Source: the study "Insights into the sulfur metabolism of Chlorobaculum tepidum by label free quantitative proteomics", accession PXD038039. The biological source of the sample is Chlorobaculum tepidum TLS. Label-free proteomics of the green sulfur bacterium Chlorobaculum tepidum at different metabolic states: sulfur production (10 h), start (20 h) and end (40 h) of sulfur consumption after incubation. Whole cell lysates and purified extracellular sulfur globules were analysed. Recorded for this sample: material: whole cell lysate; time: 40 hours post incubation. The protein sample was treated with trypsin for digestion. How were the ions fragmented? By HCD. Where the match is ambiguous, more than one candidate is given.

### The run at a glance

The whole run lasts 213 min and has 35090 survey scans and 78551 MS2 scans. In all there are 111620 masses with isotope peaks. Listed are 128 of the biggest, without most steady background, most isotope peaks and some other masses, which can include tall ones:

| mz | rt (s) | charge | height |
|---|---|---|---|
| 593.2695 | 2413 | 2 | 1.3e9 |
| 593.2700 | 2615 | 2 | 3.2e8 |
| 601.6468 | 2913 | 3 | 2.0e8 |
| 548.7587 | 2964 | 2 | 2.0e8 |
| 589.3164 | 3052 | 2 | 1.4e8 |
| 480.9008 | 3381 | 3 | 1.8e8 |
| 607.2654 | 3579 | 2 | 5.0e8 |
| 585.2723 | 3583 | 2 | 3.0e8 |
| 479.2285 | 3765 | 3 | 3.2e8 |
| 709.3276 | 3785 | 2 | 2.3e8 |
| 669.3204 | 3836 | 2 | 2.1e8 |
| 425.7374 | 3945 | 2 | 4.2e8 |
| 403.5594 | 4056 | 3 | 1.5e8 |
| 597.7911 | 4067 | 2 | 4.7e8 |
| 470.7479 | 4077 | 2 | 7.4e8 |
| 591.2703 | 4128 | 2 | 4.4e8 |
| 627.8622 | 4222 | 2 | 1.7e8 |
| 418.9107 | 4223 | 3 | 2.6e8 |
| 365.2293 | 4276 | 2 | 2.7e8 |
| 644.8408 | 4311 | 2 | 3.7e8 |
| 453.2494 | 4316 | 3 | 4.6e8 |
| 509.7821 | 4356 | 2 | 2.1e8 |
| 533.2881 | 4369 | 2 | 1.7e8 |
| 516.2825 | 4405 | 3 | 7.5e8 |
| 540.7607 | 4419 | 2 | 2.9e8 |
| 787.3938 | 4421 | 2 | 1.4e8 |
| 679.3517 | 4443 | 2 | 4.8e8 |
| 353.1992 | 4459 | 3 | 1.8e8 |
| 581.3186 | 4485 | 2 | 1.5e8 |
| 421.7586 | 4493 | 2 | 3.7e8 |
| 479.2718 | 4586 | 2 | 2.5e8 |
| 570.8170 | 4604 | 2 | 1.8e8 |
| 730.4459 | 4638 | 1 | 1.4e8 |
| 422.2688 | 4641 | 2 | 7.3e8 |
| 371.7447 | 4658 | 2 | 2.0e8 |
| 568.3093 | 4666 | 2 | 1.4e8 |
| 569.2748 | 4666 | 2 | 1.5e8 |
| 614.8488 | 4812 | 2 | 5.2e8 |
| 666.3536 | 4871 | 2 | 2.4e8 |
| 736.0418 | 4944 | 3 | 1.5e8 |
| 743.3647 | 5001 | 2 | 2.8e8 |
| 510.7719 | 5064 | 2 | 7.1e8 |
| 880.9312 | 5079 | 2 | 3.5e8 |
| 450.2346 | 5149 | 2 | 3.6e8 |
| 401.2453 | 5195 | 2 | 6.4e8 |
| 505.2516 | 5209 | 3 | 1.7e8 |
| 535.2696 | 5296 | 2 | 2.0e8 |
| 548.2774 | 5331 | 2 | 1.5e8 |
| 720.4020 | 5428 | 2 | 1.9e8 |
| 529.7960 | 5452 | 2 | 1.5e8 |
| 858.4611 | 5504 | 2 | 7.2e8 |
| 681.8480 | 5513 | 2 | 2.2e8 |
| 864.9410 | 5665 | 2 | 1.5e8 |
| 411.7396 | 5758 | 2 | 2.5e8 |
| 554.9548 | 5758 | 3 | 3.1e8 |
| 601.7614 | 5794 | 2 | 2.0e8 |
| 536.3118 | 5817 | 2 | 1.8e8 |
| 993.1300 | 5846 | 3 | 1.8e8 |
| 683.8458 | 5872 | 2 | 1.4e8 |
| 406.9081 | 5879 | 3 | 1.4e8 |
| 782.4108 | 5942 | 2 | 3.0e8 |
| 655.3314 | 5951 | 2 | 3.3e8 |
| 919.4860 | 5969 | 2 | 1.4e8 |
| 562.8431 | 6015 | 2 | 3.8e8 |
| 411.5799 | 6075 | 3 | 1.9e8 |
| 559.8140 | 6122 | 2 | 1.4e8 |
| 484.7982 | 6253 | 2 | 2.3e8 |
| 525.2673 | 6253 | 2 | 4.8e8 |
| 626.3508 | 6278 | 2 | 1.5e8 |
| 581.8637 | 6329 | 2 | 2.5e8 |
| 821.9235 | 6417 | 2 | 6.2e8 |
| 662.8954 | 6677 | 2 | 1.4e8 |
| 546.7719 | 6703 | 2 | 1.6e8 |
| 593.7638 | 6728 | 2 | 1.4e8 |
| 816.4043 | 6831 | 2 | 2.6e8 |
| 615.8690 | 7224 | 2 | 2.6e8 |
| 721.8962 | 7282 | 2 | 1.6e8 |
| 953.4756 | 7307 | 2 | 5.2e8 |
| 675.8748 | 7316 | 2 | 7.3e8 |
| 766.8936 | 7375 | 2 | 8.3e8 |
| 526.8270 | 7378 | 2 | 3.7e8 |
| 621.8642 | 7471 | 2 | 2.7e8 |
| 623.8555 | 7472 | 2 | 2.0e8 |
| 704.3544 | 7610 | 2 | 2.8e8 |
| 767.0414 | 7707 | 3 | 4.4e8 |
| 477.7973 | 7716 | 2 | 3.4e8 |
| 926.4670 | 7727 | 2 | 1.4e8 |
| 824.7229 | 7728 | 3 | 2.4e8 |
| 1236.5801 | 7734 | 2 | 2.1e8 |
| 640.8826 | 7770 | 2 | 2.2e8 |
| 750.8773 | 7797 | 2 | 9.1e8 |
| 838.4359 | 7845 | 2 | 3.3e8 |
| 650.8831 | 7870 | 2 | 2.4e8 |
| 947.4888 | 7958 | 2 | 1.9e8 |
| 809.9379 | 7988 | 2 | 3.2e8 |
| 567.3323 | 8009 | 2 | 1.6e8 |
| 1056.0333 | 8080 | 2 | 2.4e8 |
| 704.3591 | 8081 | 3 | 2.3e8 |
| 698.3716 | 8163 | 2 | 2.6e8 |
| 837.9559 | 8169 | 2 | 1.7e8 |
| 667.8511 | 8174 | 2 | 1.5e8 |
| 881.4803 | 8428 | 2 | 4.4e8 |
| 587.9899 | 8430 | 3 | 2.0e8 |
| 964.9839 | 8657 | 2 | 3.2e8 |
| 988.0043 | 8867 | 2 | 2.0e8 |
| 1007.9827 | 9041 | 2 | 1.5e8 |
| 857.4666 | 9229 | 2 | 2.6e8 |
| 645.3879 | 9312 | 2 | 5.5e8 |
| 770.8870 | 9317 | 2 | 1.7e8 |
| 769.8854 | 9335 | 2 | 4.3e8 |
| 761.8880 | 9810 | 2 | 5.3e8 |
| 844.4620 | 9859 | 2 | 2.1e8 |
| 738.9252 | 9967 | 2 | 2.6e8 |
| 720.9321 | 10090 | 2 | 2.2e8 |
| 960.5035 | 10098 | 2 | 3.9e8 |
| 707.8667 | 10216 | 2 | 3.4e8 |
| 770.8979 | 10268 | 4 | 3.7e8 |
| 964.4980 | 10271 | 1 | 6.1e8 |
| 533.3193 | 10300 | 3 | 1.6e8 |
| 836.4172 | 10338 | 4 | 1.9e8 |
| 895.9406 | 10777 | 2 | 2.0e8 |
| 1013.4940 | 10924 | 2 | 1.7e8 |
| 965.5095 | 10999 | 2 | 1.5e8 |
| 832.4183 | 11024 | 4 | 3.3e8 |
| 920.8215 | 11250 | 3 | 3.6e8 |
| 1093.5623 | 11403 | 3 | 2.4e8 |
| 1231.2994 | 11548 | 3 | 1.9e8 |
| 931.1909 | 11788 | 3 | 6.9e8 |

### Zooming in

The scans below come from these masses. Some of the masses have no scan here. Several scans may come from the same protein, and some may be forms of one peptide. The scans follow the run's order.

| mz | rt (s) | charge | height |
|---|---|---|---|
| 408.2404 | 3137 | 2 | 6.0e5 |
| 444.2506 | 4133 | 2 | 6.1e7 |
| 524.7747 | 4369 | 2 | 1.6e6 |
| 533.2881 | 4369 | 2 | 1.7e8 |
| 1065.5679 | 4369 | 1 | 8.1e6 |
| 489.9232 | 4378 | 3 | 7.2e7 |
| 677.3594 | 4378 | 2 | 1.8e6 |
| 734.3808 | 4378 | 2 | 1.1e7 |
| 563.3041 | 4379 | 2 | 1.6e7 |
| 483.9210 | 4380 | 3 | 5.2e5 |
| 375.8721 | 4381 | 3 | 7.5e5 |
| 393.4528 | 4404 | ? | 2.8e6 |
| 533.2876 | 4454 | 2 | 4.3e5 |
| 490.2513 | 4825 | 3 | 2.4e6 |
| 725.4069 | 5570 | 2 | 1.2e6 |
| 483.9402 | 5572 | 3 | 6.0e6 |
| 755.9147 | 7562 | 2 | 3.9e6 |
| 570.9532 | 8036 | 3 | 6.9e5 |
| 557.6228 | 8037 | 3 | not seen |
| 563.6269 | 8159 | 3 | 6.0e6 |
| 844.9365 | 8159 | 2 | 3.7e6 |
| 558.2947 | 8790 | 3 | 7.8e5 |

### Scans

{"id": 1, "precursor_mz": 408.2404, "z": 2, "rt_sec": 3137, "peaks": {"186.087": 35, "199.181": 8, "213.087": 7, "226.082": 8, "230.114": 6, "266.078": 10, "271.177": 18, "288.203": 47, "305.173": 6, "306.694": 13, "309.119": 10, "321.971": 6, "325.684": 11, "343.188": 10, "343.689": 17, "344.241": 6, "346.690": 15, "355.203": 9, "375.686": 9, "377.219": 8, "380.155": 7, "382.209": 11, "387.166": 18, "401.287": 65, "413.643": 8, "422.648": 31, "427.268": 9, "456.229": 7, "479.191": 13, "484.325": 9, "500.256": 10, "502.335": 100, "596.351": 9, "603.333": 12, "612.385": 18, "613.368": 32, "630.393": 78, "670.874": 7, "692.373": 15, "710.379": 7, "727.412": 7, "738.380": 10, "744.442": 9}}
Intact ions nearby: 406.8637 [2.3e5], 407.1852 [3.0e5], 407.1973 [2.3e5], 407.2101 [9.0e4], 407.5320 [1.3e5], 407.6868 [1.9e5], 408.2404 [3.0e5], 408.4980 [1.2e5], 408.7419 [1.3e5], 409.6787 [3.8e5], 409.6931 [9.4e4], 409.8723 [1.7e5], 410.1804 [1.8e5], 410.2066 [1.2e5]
Putative IDs:
1. ANQTLLR (confident)
Fragment annotation: {"b2": 186.087, "internal QT": 230.114, "y2-NH3": 271.177, "y2": 288.203, "y5-H2O(2+)": 306.694, "y3": 401.287, "y4-H2O": 484.325, "y4": 502.335, "y5-H2O": 612.385, "y5-NH3": 613.368, "y5": 630.393, "y6-NH3": 727.412, "y6": 744.442}

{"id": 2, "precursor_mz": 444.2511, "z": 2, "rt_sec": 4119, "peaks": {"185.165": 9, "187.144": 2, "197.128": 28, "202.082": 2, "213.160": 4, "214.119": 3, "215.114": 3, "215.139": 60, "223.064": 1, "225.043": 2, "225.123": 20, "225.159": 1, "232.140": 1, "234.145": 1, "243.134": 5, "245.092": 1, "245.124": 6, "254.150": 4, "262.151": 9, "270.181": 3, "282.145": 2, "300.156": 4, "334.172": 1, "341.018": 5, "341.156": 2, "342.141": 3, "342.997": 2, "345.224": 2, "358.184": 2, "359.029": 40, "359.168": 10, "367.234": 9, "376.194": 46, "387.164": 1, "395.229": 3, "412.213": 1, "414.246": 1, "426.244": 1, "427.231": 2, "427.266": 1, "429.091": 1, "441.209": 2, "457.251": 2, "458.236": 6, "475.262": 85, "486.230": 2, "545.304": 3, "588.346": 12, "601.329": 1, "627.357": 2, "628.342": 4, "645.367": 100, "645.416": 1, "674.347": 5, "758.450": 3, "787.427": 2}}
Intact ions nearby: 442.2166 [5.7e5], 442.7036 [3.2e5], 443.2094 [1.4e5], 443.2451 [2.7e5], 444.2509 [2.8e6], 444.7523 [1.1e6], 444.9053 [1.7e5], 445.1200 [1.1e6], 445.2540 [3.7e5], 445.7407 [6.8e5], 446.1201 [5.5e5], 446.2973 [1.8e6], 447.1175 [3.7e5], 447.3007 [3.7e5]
Putative IDs:
1. ELGLVNSR (confident)
Fragment annotation: {"internal LV-CO": 185.165, "internal NS": 202.082, "internal LV": 213.160, "internal VN": 214.119, "a2": 215.139, "b2-H2O": 225.123, "b2": 243.134, "y2-NH3": 245.124, "y2": 262.151, "internal GLV": 270.181, "b3-H2O": 282.145, "b3": 300.156, "y3-H2O": 358.184, "y3-NH3": 359.168, "y3": 376.194, "b4-H2O": 395.229, "y4-H2O": 457.251, "y4-NH3": 458.236, "y4": 475.262, "y5": 588.346, "y6-H2O": 627.357, "y6-NH3": 628.342, "y6": 645.367, "y7": 758.450}

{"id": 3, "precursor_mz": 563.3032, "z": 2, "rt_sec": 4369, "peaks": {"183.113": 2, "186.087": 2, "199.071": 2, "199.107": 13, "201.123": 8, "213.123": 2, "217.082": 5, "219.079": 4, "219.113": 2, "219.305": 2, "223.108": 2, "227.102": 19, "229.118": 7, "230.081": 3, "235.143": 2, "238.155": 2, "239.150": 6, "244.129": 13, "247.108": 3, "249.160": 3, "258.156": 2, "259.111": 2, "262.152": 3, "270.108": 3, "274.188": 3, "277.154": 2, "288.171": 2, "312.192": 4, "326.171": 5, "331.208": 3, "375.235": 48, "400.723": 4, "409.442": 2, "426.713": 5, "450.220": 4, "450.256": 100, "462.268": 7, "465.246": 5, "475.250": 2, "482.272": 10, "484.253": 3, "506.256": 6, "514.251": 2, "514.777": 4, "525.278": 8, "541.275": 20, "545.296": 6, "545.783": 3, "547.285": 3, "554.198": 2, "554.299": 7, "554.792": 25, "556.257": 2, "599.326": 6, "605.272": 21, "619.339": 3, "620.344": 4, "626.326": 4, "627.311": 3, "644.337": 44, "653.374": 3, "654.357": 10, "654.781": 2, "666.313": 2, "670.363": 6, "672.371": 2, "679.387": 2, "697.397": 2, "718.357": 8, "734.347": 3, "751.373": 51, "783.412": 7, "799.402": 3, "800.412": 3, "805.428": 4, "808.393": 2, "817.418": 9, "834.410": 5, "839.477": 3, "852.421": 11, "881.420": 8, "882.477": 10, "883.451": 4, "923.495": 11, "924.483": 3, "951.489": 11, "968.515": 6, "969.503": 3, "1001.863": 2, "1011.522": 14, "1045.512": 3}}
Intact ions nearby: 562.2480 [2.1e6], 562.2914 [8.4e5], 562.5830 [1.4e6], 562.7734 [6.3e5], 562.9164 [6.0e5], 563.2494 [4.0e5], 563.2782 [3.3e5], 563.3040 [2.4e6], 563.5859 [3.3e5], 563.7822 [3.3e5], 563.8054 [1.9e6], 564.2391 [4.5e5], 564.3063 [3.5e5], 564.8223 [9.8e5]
Putative IDs:
1. PEVRPGDTVR (confident)
Fragment annotation: {"internal TV-H2O": 183.113, "internal DT-H2O": 199.071, "a2": 199.107, "internal TV": 201.123, "internal DT": 217.082, "b2": 227.102, "internal EV": 229.118, "internal PGD": 270.108, "y2": 274.188, "b3": 326.171, "y3": 375.235, "y7(2+)": 400.723, "b8(2+)": 426.713, "y8(2+)": 450.256, "b4-NH3": 465.246, "b4": 482.272, "y9(2+)": 514.777, "y5": 547.285, "p-H2O(2+)": 554.299, "p-NH3(2+)": 554.792, "y6-H2O": 626.326, "y6-NH3": 627.311, "y6": 644.337, "b7-NH3": 734.347, "b7": 751.373, "y7-NH3": 783.412, "b8-H2O": 834.410, "b8": 852.421, "y8-NH3": 882.477, "a9": 923.495, "b9": 951.489, "y9-NH3": 1011.522}

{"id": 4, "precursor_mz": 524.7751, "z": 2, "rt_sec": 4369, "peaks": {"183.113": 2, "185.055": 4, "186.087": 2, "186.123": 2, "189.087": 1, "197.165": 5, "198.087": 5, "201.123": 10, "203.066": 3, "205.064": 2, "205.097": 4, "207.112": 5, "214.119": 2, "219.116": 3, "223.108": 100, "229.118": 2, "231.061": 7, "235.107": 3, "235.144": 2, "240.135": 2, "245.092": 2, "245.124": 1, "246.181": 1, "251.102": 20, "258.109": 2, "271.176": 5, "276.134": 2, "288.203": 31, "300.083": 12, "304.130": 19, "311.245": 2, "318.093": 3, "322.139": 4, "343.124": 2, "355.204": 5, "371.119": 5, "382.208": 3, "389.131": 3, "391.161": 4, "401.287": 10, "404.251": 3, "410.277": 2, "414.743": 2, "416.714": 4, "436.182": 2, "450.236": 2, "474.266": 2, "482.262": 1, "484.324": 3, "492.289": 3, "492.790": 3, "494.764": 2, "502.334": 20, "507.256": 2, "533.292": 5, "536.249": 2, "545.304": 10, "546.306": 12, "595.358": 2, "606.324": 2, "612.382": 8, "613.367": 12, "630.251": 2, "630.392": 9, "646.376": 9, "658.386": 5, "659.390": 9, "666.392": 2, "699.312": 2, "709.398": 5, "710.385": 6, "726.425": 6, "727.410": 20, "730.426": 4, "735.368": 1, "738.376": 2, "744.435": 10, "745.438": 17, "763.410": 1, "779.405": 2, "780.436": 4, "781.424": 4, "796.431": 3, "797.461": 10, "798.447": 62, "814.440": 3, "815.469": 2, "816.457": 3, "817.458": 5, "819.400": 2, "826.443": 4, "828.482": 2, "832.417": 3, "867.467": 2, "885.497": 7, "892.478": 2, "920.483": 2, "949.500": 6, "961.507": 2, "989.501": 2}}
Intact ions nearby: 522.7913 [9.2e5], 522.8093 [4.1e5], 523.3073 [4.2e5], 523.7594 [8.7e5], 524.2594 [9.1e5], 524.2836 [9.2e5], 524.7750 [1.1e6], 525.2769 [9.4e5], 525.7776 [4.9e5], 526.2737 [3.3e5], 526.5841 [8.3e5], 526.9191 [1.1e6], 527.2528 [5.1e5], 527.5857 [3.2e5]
Relative to scan 1, the neutral mass is about 233.07 Da heavier. Shared peaks include scan 1's y2, y3, y4 and y5.
Putative IDs:
1. SYAN(-17.03)QTLLR (leaning)
2. SYANQ(-17.03)TLLR (doubtful)
Fragment annotation (best match): {"internal YA-CO": 207.112, "a2": 223.108, "internal YA": 235.107, "b2": 251.102, "y2-NH3": 271.176, "y2": 288.203, "b3-H2O": 304.130, "b3": 322.139, "y6-H2O(2+)": 355.204, "y3": 401.287, "y4-H2O": 484.324, "y4": 502.334, "y5-H2O": 612.382, "y5-NH3": 613.367, "b6-H2O": 630.251, "y5": 630.392, "y6-H2O": 709.398, "y6-NH3": 710.385, "y6": 727.410, "y7-H2O": 780.436, "y7-NH3": 781.424, "y7": 798.447, "y8": 961.507}

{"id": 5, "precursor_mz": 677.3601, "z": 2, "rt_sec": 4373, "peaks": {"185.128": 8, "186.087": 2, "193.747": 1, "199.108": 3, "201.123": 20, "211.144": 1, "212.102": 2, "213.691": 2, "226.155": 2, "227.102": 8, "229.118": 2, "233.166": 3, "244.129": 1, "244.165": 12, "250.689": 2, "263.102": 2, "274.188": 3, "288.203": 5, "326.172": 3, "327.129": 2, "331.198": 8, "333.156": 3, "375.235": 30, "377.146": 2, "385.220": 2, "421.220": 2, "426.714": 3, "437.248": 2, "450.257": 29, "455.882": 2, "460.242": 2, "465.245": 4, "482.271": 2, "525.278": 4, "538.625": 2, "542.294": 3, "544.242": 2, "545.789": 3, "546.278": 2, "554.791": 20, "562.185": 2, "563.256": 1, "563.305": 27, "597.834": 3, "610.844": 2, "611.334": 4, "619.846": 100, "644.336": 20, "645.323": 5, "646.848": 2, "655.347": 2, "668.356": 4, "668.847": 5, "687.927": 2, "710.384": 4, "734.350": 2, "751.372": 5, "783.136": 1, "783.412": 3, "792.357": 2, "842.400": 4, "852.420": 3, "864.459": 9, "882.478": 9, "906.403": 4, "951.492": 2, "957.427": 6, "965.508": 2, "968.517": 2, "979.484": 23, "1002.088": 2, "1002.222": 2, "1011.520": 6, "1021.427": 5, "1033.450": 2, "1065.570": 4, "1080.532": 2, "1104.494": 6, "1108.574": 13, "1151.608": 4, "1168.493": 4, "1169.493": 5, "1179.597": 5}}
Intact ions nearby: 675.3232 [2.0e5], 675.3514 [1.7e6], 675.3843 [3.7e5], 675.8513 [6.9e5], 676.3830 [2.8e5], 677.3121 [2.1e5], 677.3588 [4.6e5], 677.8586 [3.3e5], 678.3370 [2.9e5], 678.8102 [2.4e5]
Relative to scan 3, this peptide measures about 228.11 Da heavier. The two peak together, so the shorter may have broken off the longer in the ion source. Shared peaks include that scan's y2, y3, y6 and y8(2+). Shifted by that mass: that scan's b4 to 710.384 (b6 here), b7 to 979.484 (b9 here), b8 to 1080.532 (b10 here), b9 to 1179.597 (b11 here).
Putative IDs:
1. DIPEVRPGDTVR (confident)
Fragment annotation: {"internal PE-CO": 199.108, "a2": 201.123, "internal IP": 211.144, "internal PE": 227.102, "b2": 229.118, "y2": 274.188, "b3": 326.172, "y3": 375.235, "internal EVR": 385.220, "y8(2+)": 450.257, "internal PEVR": 482.271, "y10-NH3(2+)": 554.791, "y10(2+)": 563.305, "y11-H2O(2+)": 610.844, "y11-NH3(2+)": 611.334, "y11(2+)": 619.846, "y6": 644.336, "p-H2O(2+)": 668.356, "p-NH3(2+)": 668.847, "b6": 710.384, "y7-NH3": 783.412, "b8": 864.459, "y8-NH3": 882.478, "a9": 951.492, "b9": 979.484, "y9-NH3": 1011.520, "b10": 1080.532, "y10-NH3": 1108.574, "a11": 1151.608, "b11": 1179.597}

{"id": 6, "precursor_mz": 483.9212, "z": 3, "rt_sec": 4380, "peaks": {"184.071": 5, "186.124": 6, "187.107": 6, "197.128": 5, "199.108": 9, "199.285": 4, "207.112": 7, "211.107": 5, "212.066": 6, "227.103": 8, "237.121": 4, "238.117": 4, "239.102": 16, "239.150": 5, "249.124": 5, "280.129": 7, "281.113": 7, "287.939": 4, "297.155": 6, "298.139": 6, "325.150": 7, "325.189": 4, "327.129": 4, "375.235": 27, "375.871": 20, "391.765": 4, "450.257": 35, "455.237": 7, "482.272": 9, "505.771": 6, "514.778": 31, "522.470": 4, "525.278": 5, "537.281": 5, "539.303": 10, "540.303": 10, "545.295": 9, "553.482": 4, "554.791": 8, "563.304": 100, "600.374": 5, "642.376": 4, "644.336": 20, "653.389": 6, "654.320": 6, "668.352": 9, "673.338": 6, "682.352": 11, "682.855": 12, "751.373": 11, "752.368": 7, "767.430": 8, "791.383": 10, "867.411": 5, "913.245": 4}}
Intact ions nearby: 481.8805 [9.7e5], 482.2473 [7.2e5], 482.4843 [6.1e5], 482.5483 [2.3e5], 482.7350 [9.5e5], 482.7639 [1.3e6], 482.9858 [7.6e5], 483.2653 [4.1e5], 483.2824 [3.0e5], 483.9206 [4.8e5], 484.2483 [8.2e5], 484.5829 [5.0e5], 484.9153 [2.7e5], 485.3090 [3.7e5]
Relative to scan 5, this peptide measures about 96.04 Da heavier. Recurring here: that scan's y3, y6, y8(2+) and y10(2+). Shifted by that mass: scan 5's b2 to 325.150 (b3 here).
Putative IDs:
1. ND(-18.01)IPEVRPGDTVR (fairly confident)
Fragment annotation: {"a2": 184.071, "internal PE-CO": 199.108, "internal D(-18.01)I": 211.107, "b2": 212.066, "internal PE": 227.103, "y4-NH3(2+)": 237.121, "a3": 297.155, "b3": 325.150, "y3": 375.235, "y10(3+)": 375.871, "y8(2+)": 450.257, "internal PEVR": 482.272, "y9-H2O(2+)": 505.771, "y9(2+)": 514.778, "y10-NH3(2+)": 554.791, "y10(2+)": 563.304, "y6": 644.336, "y12(2+)": 668.352}

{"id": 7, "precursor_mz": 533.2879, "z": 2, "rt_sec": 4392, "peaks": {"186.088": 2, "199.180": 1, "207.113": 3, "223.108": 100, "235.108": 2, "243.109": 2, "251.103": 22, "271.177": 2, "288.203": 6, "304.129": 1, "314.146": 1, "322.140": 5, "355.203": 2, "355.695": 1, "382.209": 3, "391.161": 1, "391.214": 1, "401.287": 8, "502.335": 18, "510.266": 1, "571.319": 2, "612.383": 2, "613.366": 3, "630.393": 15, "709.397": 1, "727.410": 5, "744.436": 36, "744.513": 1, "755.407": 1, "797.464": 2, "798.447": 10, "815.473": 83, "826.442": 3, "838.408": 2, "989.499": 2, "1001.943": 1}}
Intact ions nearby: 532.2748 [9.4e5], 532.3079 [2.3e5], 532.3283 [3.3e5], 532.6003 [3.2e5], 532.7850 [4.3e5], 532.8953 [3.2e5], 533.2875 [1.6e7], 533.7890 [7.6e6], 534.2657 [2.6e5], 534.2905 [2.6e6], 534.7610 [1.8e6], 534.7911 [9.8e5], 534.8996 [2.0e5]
Against scan 1, this peptide measures about 250.10 Da heavier. Recurring here: scan 1's y2, y3, y4, y5 and y6.
Putative IDs:
1. SYANQTLLR (confident)
Fragment annotation: {"internal AN": 186.088, "internal YA-CO": 207.113, "a2": 223.108, "internal YA": 235.108, "internal NQ": 243.109, "b2": 251.103, "y2-NH3": 271.177, "y2": 288.203, "b3-H2O": 304.129, "internal ANQ": 314.146, "b3": 322.140, "y3": 401.287, "y4": 502.335, "y5-H2O": 612.383, "y5-NH3": 613.366, "y5": 630.393, "y6-NH3": 727.410, "y6": 744.436, "y7-H2O": 797.464, "y7-NH3": 798.447, "y7": 815.473}

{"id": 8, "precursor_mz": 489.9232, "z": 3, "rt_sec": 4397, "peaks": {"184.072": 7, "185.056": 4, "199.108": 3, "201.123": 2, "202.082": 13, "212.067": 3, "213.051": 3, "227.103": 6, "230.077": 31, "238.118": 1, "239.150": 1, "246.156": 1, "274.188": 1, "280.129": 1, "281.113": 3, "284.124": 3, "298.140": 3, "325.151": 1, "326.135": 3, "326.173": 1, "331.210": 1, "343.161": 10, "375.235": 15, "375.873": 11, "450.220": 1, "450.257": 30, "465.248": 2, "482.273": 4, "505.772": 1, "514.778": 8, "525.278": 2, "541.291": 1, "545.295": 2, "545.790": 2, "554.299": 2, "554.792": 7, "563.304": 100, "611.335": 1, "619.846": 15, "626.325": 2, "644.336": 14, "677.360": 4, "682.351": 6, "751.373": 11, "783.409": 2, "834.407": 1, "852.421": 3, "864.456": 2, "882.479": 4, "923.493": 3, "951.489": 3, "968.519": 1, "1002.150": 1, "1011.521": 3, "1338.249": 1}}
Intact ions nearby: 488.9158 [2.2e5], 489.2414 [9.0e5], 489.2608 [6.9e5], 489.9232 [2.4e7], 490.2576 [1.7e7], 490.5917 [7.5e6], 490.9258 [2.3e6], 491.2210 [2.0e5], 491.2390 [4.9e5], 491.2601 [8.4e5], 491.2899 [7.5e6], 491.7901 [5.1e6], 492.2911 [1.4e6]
Against scan 6, this peptide measures about 18.01 Da heavier. Shared peaks include scan 6's y3, y6, y8(2+), y9(2+), y10(2+) and y10(3+). Shifted by that mass, divided by the ion's charge: scan 6's b2 to 230.077, b3 to 343.161, y12(2+) to 677.360.
Putative IDs:
1. NDIPEVRPGDTVR (confident)
Fragment annotation: {"internal PE-CO": 199.108, "internal TV": 201.123, "a2": 202.082, "b2-H2O": 212.067, "b2-NH3": 213.051, "internal PE": 227.103, "b2": 230.077, "y2": 274.188, "b3-H2O": 325.151, "b3-NH3": 326.135, "internal DIP": 326.173, "b3": 343.161, "y3": 375.235, "y10(3+)": 375.873, "y8(2+)": 450.257, "internal PEVR": 482.273, "y9-H2O(2+)": 505.772, "y9(2+)": 514.778, "y10-H2O(2+)": 554.299, "y10-NH3(2+)": 554.792, "y10(2+)": 563.304, "y11-NH3(2+)": 611.335, "y11(2+)": 619.846, "y6-H2O": 626.325, "y6": 644.336, "y12(2+)": 677.360, "y7-NH3": 783.409, "y8-NH3": 882.479, "y9-NH3": 1011.521}

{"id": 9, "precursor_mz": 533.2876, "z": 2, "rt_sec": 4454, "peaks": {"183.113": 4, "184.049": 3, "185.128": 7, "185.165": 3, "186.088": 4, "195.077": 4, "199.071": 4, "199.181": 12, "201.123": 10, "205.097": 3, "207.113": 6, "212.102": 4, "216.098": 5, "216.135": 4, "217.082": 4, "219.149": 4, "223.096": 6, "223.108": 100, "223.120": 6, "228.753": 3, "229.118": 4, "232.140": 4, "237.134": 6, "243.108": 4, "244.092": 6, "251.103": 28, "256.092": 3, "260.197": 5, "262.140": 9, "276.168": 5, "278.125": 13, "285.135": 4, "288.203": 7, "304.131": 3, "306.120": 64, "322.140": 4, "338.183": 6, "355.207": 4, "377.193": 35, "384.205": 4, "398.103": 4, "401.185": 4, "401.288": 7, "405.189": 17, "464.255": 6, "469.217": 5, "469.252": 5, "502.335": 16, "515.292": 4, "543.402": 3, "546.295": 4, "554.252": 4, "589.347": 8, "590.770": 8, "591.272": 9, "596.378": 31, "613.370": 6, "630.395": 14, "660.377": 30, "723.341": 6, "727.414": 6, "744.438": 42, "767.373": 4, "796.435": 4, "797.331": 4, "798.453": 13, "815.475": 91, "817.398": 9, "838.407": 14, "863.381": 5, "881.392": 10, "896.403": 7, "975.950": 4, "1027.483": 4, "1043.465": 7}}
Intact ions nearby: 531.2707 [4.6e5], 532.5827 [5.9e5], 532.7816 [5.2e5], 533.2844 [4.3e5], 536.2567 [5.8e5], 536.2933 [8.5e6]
Same precursor as scan 7. Recurring here: scan 7's b2, b3, y2, y3, y4, y5, y6 and y7.
Putative IDs:
1. SYANQTLLR (confident)
Fragment annotation: {"internal AN": 186.088, "a2": 223.108, "internal NQ": 243.108, "b2": 251.103, "y2": 288.203, "b3-H2O": 304.131, "b3": 322.140, "y3": 401.288, "y4": 502.335, "y5-NH3": 613.370, "y5": 630.395, "y6-NH3": 727.414, "y6": 744.438, "y7-NH3": 798.453, "y7": 815.475}

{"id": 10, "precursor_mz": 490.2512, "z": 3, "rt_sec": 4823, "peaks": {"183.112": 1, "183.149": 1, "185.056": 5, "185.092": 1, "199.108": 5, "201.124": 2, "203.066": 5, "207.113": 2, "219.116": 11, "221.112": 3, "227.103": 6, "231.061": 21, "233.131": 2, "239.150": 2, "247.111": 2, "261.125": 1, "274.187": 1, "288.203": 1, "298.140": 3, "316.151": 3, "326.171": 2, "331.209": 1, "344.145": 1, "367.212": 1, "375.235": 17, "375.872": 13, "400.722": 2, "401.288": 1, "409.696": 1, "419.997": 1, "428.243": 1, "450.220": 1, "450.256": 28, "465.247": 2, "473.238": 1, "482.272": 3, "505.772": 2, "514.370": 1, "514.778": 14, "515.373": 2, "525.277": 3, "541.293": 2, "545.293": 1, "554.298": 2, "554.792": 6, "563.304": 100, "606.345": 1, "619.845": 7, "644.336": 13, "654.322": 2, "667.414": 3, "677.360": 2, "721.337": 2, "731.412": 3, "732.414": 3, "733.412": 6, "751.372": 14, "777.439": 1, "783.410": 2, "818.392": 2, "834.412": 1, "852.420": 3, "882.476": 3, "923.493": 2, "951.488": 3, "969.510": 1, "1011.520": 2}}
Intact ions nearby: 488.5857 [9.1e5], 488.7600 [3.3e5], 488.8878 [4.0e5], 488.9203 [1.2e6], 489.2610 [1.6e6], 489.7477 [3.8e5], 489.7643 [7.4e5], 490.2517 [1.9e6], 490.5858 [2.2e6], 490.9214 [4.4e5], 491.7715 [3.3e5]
Against scan 8, this peptide measures about 0.98 Da heavier. Recurring here: scan 8's y3, y6, y8(2+), y9(2+), y10(2+), y10(3+), y11(2+) and y12(2+). Moved by the same mass: that scan's b2 to 231.061, b3 to 344.145.
Putative IDs:
1. N(+0.98)DIPEVRPGDTVR (confident)
Fragment annotation: {"internal TV-H2O": 183.112, "internal PE-CO": 199.108, "internal TV": 201.124, "a2": 203.066, "internal PE": 227.103, "b2": 231.061, "y2": 274.187, "a3": 316.151, "internal DIP": 326.171, "b3": 344.145, "y3": 375.235, "y10(3+)": 375.872, "y7(2+)": 400.722, "y8(2+)": 450.256, "y4-NH3": 473.238, "internal PEVR": 482.272, "y9-H2O(2+)": 505.772, "y9(2+)": 514.778, "y10-H2O(2+)": 554.298, "y10-NH3(2+)": 554.792, "y10(2+)": 563.304, "y11(2+)": 619.845, "y6": 644.336, "y12(2+)": 677.360, "y7-NH3": 783.410, "y8-NH3": 882.476, "y9-NH3": 1011.520}

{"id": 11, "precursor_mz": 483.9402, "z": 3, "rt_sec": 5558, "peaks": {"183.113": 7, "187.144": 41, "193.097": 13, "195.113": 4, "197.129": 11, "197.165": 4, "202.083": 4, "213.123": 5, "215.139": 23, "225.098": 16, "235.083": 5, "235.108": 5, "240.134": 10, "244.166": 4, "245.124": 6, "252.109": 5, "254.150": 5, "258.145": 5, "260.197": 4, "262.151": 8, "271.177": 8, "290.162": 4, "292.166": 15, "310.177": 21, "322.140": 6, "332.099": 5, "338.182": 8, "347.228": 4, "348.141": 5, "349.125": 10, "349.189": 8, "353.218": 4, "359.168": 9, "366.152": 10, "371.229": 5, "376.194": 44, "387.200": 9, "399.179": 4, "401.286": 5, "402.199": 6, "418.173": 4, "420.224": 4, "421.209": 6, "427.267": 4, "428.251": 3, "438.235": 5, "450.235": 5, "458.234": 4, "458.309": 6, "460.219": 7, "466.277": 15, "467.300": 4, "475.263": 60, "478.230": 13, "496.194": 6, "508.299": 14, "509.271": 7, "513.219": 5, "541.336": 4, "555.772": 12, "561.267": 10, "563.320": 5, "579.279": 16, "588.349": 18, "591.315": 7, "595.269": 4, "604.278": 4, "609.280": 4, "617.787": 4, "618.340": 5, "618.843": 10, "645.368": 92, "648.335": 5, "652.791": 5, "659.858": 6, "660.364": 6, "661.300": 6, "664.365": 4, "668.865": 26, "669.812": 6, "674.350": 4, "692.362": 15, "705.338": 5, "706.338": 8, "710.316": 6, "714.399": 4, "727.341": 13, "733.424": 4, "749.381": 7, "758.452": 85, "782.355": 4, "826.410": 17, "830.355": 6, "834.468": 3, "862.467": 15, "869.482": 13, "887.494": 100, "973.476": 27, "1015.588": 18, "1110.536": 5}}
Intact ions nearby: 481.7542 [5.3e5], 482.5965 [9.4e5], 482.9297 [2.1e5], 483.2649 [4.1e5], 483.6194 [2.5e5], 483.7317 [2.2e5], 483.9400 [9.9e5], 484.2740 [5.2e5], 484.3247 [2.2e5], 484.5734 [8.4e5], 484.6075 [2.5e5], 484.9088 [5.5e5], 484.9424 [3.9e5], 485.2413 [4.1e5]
Relative to scan 2, the neutral mass is about 562.31 Da heavier. Recurring here: scan 2's y2, y3, y4, y5, y6 and y7. Shifted by that mass: that scan's b3 to 862.467 (b8 here).
Putative IDs:
1. ITGYKELGLVNSR (confident)
Fragment annotation: {"a2": 187.144, "b2-H2O": 197.129, "internal NS": 202.083, "b2": 215.139, "internal KE-H2O": 240.134, "a3": 244.166, "y2-NH3": 245.124, "b3-H2O": 254.150, "internal KE": 258.145, "y2": 262.151, "internal YK": 292.166, "internal TGY": 322.140, "internal GYK": 349.189, "internal KEL-H2O": 353.218, "y3-NH3": 359.168, "internal KEL": 371.229, "y3": 376.194, "internal YKE": 421.209, "internal KELG": 428.251, "internal TGYK": 450.235, "y4-NH3": 458.234, "y4": 475.263, "internal GYKE": 478.230, "y9(2+)": 508.299, "b5": 563.320, "y5": 588.349, "y11(2+)": 618.340, "y6": 645.368, "y12-H2O(2+)": 659.858, "y12-H2O(2+) M+1": 660.364, "a6": 664.365, "y12(2+)": 668.865, "b6-H2O": 674.350, "b6": 692.362, "y7": 758.452, "a8": 834.468, "b8": 862.467, "y8-H2O": 869.482, "y8": 887.494, "y9": 1015.588}

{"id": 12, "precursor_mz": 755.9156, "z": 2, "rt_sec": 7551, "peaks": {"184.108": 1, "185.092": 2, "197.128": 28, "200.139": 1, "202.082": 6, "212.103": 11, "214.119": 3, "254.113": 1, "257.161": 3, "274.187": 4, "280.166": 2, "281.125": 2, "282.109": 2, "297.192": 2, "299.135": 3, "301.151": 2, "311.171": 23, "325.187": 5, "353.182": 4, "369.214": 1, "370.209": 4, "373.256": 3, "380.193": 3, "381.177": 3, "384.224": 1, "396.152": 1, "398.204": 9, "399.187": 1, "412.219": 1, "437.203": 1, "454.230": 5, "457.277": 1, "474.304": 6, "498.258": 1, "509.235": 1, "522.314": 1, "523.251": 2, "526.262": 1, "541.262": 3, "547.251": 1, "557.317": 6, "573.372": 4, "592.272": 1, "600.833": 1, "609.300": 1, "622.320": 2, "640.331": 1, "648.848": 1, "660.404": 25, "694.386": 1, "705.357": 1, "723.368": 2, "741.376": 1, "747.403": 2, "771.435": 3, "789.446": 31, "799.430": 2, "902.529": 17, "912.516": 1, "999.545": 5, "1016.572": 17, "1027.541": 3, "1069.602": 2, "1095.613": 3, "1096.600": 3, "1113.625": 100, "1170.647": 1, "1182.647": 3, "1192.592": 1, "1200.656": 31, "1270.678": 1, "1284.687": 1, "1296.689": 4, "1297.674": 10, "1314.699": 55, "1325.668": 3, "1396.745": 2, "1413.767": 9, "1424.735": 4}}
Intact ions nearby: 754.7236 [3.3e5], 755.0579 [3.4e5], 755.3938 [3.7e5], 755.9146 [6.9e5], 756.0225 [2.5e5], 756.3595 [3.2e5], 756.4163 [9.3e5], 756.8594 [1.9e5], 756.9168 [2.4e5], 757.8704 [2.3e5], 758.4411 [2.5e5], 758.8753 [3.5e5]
Putative IDs:
1. PVNSPNIESVTVVR (confident)
Fragment annotation: {"internal PN-CO": 184.108, "internal SP": 185.092, "b2": 197.128, "internal NS": 202.082, "internal PN": 212.103, "internal VN": 214.119, "y2-NH3": 257.161, "y2": 274.187, "internal NSP-H2O": 281.125, "internal NSP": 299.135, "internal VNS": 301.151, "b3": 311.171, "internal PNI": 325.187, "a4": 370.209, "y3": 373.256, "b4-H2O": 380.193, "b4-NH3": 381.177, "b4": 398.204, "internal SPNI": 412.219, "internal PNIE": 454.230, "y4-NH3": 457.277, "y4": 474.304, "internal PNIES": 541.262, "y10(2+)": 557.317, "y5": 573.372, "b6-NH3": 592.272, "y11(2+)": 600.833, "b6": 609.300, "internal PNIESV": 640.331, "y12-H2O(2+)": 648.848, "y6": 660.404, "b7-NH3": 705.357, "p-NH3(2+)": 747.403, "y7-H2O": 771.435, "y7": 789.446, "y8": 902.529, "y9-NH3": 999.545, "y9": 1016.572, "y10-H2O": 1095.613, "y10-NH3": 1096.600, "y10": 1113.625, "y11-H2O": 1182.647, "y11": 1200.656, "y12-H2O": 1296.689, "y12-NH3": 1297.674, "y12": 1314.699, "y13-NH3": 1396.745, "y13": 1413.767}

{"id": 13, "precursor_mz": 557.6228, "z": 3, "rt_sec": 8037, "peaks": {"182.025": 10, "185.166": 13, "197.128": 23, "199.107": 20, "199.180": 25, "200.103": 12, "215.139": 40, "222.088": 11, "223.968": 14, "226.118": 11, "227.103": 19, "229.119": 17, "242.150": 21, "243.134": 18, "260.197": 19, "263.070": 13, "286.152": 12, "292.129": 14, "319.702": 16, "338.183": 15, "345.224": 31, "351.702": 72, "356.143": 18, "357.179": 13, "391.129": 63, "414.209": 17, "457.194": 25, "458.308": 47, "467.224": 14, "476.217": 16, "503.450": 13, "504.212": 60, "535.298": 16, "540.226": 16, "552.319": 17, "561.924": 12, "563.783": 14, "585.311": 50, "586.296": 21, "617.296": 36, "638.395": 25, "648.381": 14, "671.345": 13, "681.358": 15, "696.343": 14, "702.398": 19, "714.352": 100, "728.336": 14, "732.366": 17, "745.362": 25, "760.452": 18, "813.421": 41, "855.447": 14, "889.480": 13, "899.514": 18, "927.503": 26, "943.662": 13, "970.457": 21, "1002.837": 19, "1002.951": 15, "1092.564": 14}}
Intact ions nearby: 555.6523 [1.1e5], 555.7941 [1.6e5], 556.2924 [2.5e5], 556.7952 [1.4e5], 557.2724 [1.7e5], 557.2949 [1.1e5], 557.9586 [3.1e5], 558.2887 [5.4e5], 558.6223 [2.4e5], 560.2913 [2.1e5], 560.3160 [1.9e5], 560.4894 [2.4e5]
Putative IDs:
1. M(+15.99)DQLIQLVEAT(-18.01)QQR (fairly confident)
Fragment annotation: {"b2": 263.070, "y2-NH3": 286.152, "internal DQL": 357.179, "b3": 391.129, "y3-NH3": 414.209, "a4": 476.217, "b4": 504.212, "y5": 585.311, "b5": 617.296, "b6-CH4SO": 681.358, "y6-H2O": 696.343, "y6": 714.352, "b6": 745.362, "y7": 813.421}

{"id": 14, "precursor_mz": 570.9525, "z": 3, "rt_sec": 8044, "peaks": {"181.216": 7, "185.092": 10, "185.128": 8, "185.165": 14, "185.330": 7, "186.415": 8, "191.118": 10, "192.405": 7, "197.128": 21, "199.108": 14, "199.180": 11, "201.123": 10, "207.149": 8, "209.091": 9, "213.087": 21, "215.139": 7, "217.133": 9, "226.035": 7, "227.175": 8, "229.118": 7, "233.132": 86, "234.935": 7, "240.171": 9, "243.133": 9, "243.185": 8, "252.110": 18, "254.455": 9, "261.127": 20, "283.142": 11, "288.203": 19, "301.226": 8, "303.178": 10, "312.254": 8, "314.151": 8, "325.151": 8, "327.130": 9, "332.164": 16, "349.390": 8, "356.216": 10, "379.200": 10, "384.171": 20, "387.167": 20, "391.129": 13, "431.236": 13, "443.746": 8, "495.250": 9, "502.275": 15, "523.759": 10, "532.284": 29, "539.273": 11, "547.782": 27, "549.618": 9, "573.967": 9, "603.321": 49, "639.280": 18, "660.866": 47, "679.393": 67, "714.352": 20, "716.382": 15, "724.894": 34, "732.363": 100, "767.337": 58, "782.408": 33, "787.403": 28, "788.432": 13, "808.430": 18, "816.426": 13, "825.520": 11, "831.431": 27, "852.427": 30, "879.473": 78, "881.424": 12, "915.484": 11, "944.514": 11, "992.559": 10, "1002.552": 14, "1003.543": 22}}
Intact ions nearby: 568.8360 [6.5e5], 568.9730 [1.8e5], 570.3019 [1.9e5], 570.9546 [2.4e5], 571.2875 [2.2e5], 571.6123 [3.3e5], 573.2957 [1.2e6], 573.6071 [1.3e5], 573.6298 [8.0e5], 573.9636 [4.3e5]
Putative IDs: unknown

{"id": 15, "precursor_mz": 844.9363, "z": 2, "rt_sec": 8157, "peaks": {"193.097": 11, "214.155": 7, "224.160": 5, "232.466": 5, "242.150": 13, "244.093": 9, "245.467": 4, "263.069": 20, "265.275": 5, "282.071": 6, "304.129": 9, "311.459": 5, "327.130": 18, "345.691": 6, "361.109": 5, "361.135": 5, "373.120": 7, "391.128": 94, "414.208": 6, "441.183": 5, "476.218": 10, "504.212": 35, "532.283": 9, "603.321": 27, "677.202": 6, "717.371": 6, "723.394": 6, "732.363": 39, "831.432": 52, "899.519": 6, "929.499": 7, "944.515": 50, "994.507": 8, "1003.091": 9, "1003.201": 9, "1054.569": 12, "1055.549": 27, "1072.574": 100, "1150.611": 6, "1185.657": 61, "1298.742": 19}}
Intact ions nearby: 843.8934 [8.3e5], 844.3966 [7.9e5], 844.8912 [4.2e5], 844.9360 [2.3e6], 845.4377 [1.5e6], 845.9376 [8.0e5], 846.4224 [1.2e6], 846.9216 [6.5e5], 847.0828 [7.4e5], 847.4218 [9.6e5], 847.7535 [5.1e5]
Against scan 13, this peptide measures about 18.01 Da heavier. Shared peaks include that scan's b2, b3 and b4. Shifted by that mass: scan 13's y5 to 603.321, y6 to 732.363, y7 to 831.432.
Putative IDs:
1. M(+15.99)DQLIQLVEATQQR (confident)
Fragment annotation: {"internal QL-CO": 214.155, "internal QL": 242.150, "internal DQ": 244.093, "b2": 263.069, "b3-CH4SO": 327.130, "b3-H2O": 373.120, "b3": 391.128, "y3-NH3": 414.208, "a4": 476.218, "b4": 504.212, "y4": 532.283, "y5": 603.321, "y6": 732.363, "y7": 831.432, "y8": 944.515, "y9-H2O": 1054.569, "y9-NH3": 1055.549, "y9": 1072.574, "y10": 1185.657, "y11": 1298.742}

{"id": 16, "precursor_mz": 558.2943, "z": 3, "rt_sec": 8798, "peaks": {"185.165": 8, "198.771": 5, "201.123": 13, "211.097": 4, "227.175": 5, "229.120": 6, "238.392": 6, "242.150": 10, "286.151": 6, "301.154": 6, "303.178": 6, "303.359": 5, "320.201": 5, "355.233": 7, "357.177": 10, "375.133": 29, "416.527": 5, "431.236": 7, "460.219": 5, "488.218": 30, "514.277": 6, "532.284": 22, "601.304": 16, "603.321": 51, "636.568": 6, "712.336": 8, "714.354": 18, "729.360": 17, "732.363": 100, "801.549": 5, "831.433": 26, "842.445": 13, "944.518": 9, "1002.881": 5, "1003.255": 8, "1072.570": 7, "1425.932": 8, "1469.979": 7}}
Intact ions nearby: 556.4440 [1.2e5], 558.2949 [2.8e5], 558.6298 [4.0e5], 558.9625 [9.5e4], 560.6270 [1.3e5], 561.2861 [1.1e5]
Compared with scan 15, this peptide measures about 16.00 Da lighter. Shared peaks include scan 15's y4, y5, y6, y7, y8 and y9. Shifted by that mass: scan 15's b3 to 375.133, b4 to 488.218.
Putative IDs:
1. MDQLIQLVEATQQR (confident)
Fragment annotation: {"internal VE-CO": 201.123, "internal LI": 227.175, "internal VE": 229.120, "internal QL": 242.150, "y2-NH3": 286.151, "y2": 303.178, "internal QLI": 355.233, "internal DQL": 357.177, "b3": 375.133, "y3": 431.236, "b4": 488.218, "y4-H2O": 514.277, "y4": 532.284, "b5": 601.304, "y5": 603.321, "b6-NH3": 712.336, "y6-H2O": 714.354, "b6": 729.360, "y6": 732.363, "y7": 831.433, "b7": 842.445, "y8": 944.518, "y9": 1072.570}

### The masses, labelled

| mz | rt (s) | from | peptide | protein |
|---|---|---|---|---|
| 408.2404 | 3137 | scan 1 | ANQTLLR | fbaA |
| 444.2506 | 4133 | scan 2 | ELGLVNSR | fbaA |
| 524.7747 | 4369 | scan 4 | SYAN(-17.03)QTLLR (uncertain) | fbaA, if the peptide is right |
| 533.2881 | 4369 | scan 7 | SYANQTLLR | fbaA |
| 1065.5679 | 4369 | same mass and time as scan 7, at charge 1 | SYANQTLLR | fbaA |
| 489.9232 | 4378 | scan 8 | NDIPEVRPGDTVR | rplS |
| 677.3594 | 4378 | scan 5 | DIPEVRPGDTVR | rplS |
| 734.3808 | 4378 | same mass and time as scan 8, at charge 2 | NDIPEVRPGDTVR | rplS |
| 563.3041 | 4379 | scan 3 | PEVRPGDTVR | rplS |
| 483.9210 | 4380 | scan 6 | ND(-18.01)IPEVRPGDTVR | rplS |
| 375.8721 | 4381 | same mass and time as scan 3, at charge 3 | PEVRPGDTVR | rplS |
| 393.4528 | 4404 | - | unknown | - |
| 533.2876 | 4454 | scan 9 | SYANQTLLR | fbaA |
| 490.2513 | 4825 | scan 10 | N(+0.98)DIPEVRPGDTVR | rplS |
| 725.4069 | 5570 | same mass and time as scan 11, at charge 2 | ITGYKELGLVNSR | fbaA |
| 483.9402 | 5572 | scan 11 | ITGYKELGLVNSR | fbaA |
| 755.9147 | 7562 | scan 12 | PVNSPNIESVTVVR | rplS |
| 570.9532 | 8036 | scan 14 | unknown | - |
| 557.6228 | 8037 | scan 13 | M(+15.99)DQLIQLVEAT(-18.01)QQR | rplS |
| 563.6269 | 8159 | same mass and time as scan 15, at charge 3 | M(+15.99)DQLIQLVEATQQR | rplS |
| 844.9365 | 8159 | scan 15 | M(+15.99)DQLIQLVEATQQR | rplS |
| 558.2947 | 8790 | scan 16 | MDQLIQLVEATQQR | rplS |

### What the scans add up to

- Scans 1, 2, 7, 9 and 11: 4 peptides of fructose-bisphosphate aldolase (fbaA, Q8KDJ7). These scans cover residues 4-16 and 64-72 of its 323 residues. Scan 4 may belong here too.
- Scans 3, 5, 6, 8, 10, 12, 13, 15 and 16: 5 peptides of Large ribosomal subunit protein bL19 (rplS, Q8KD91). These scans cover residues 1-27 and 75-88 of its 121 residues.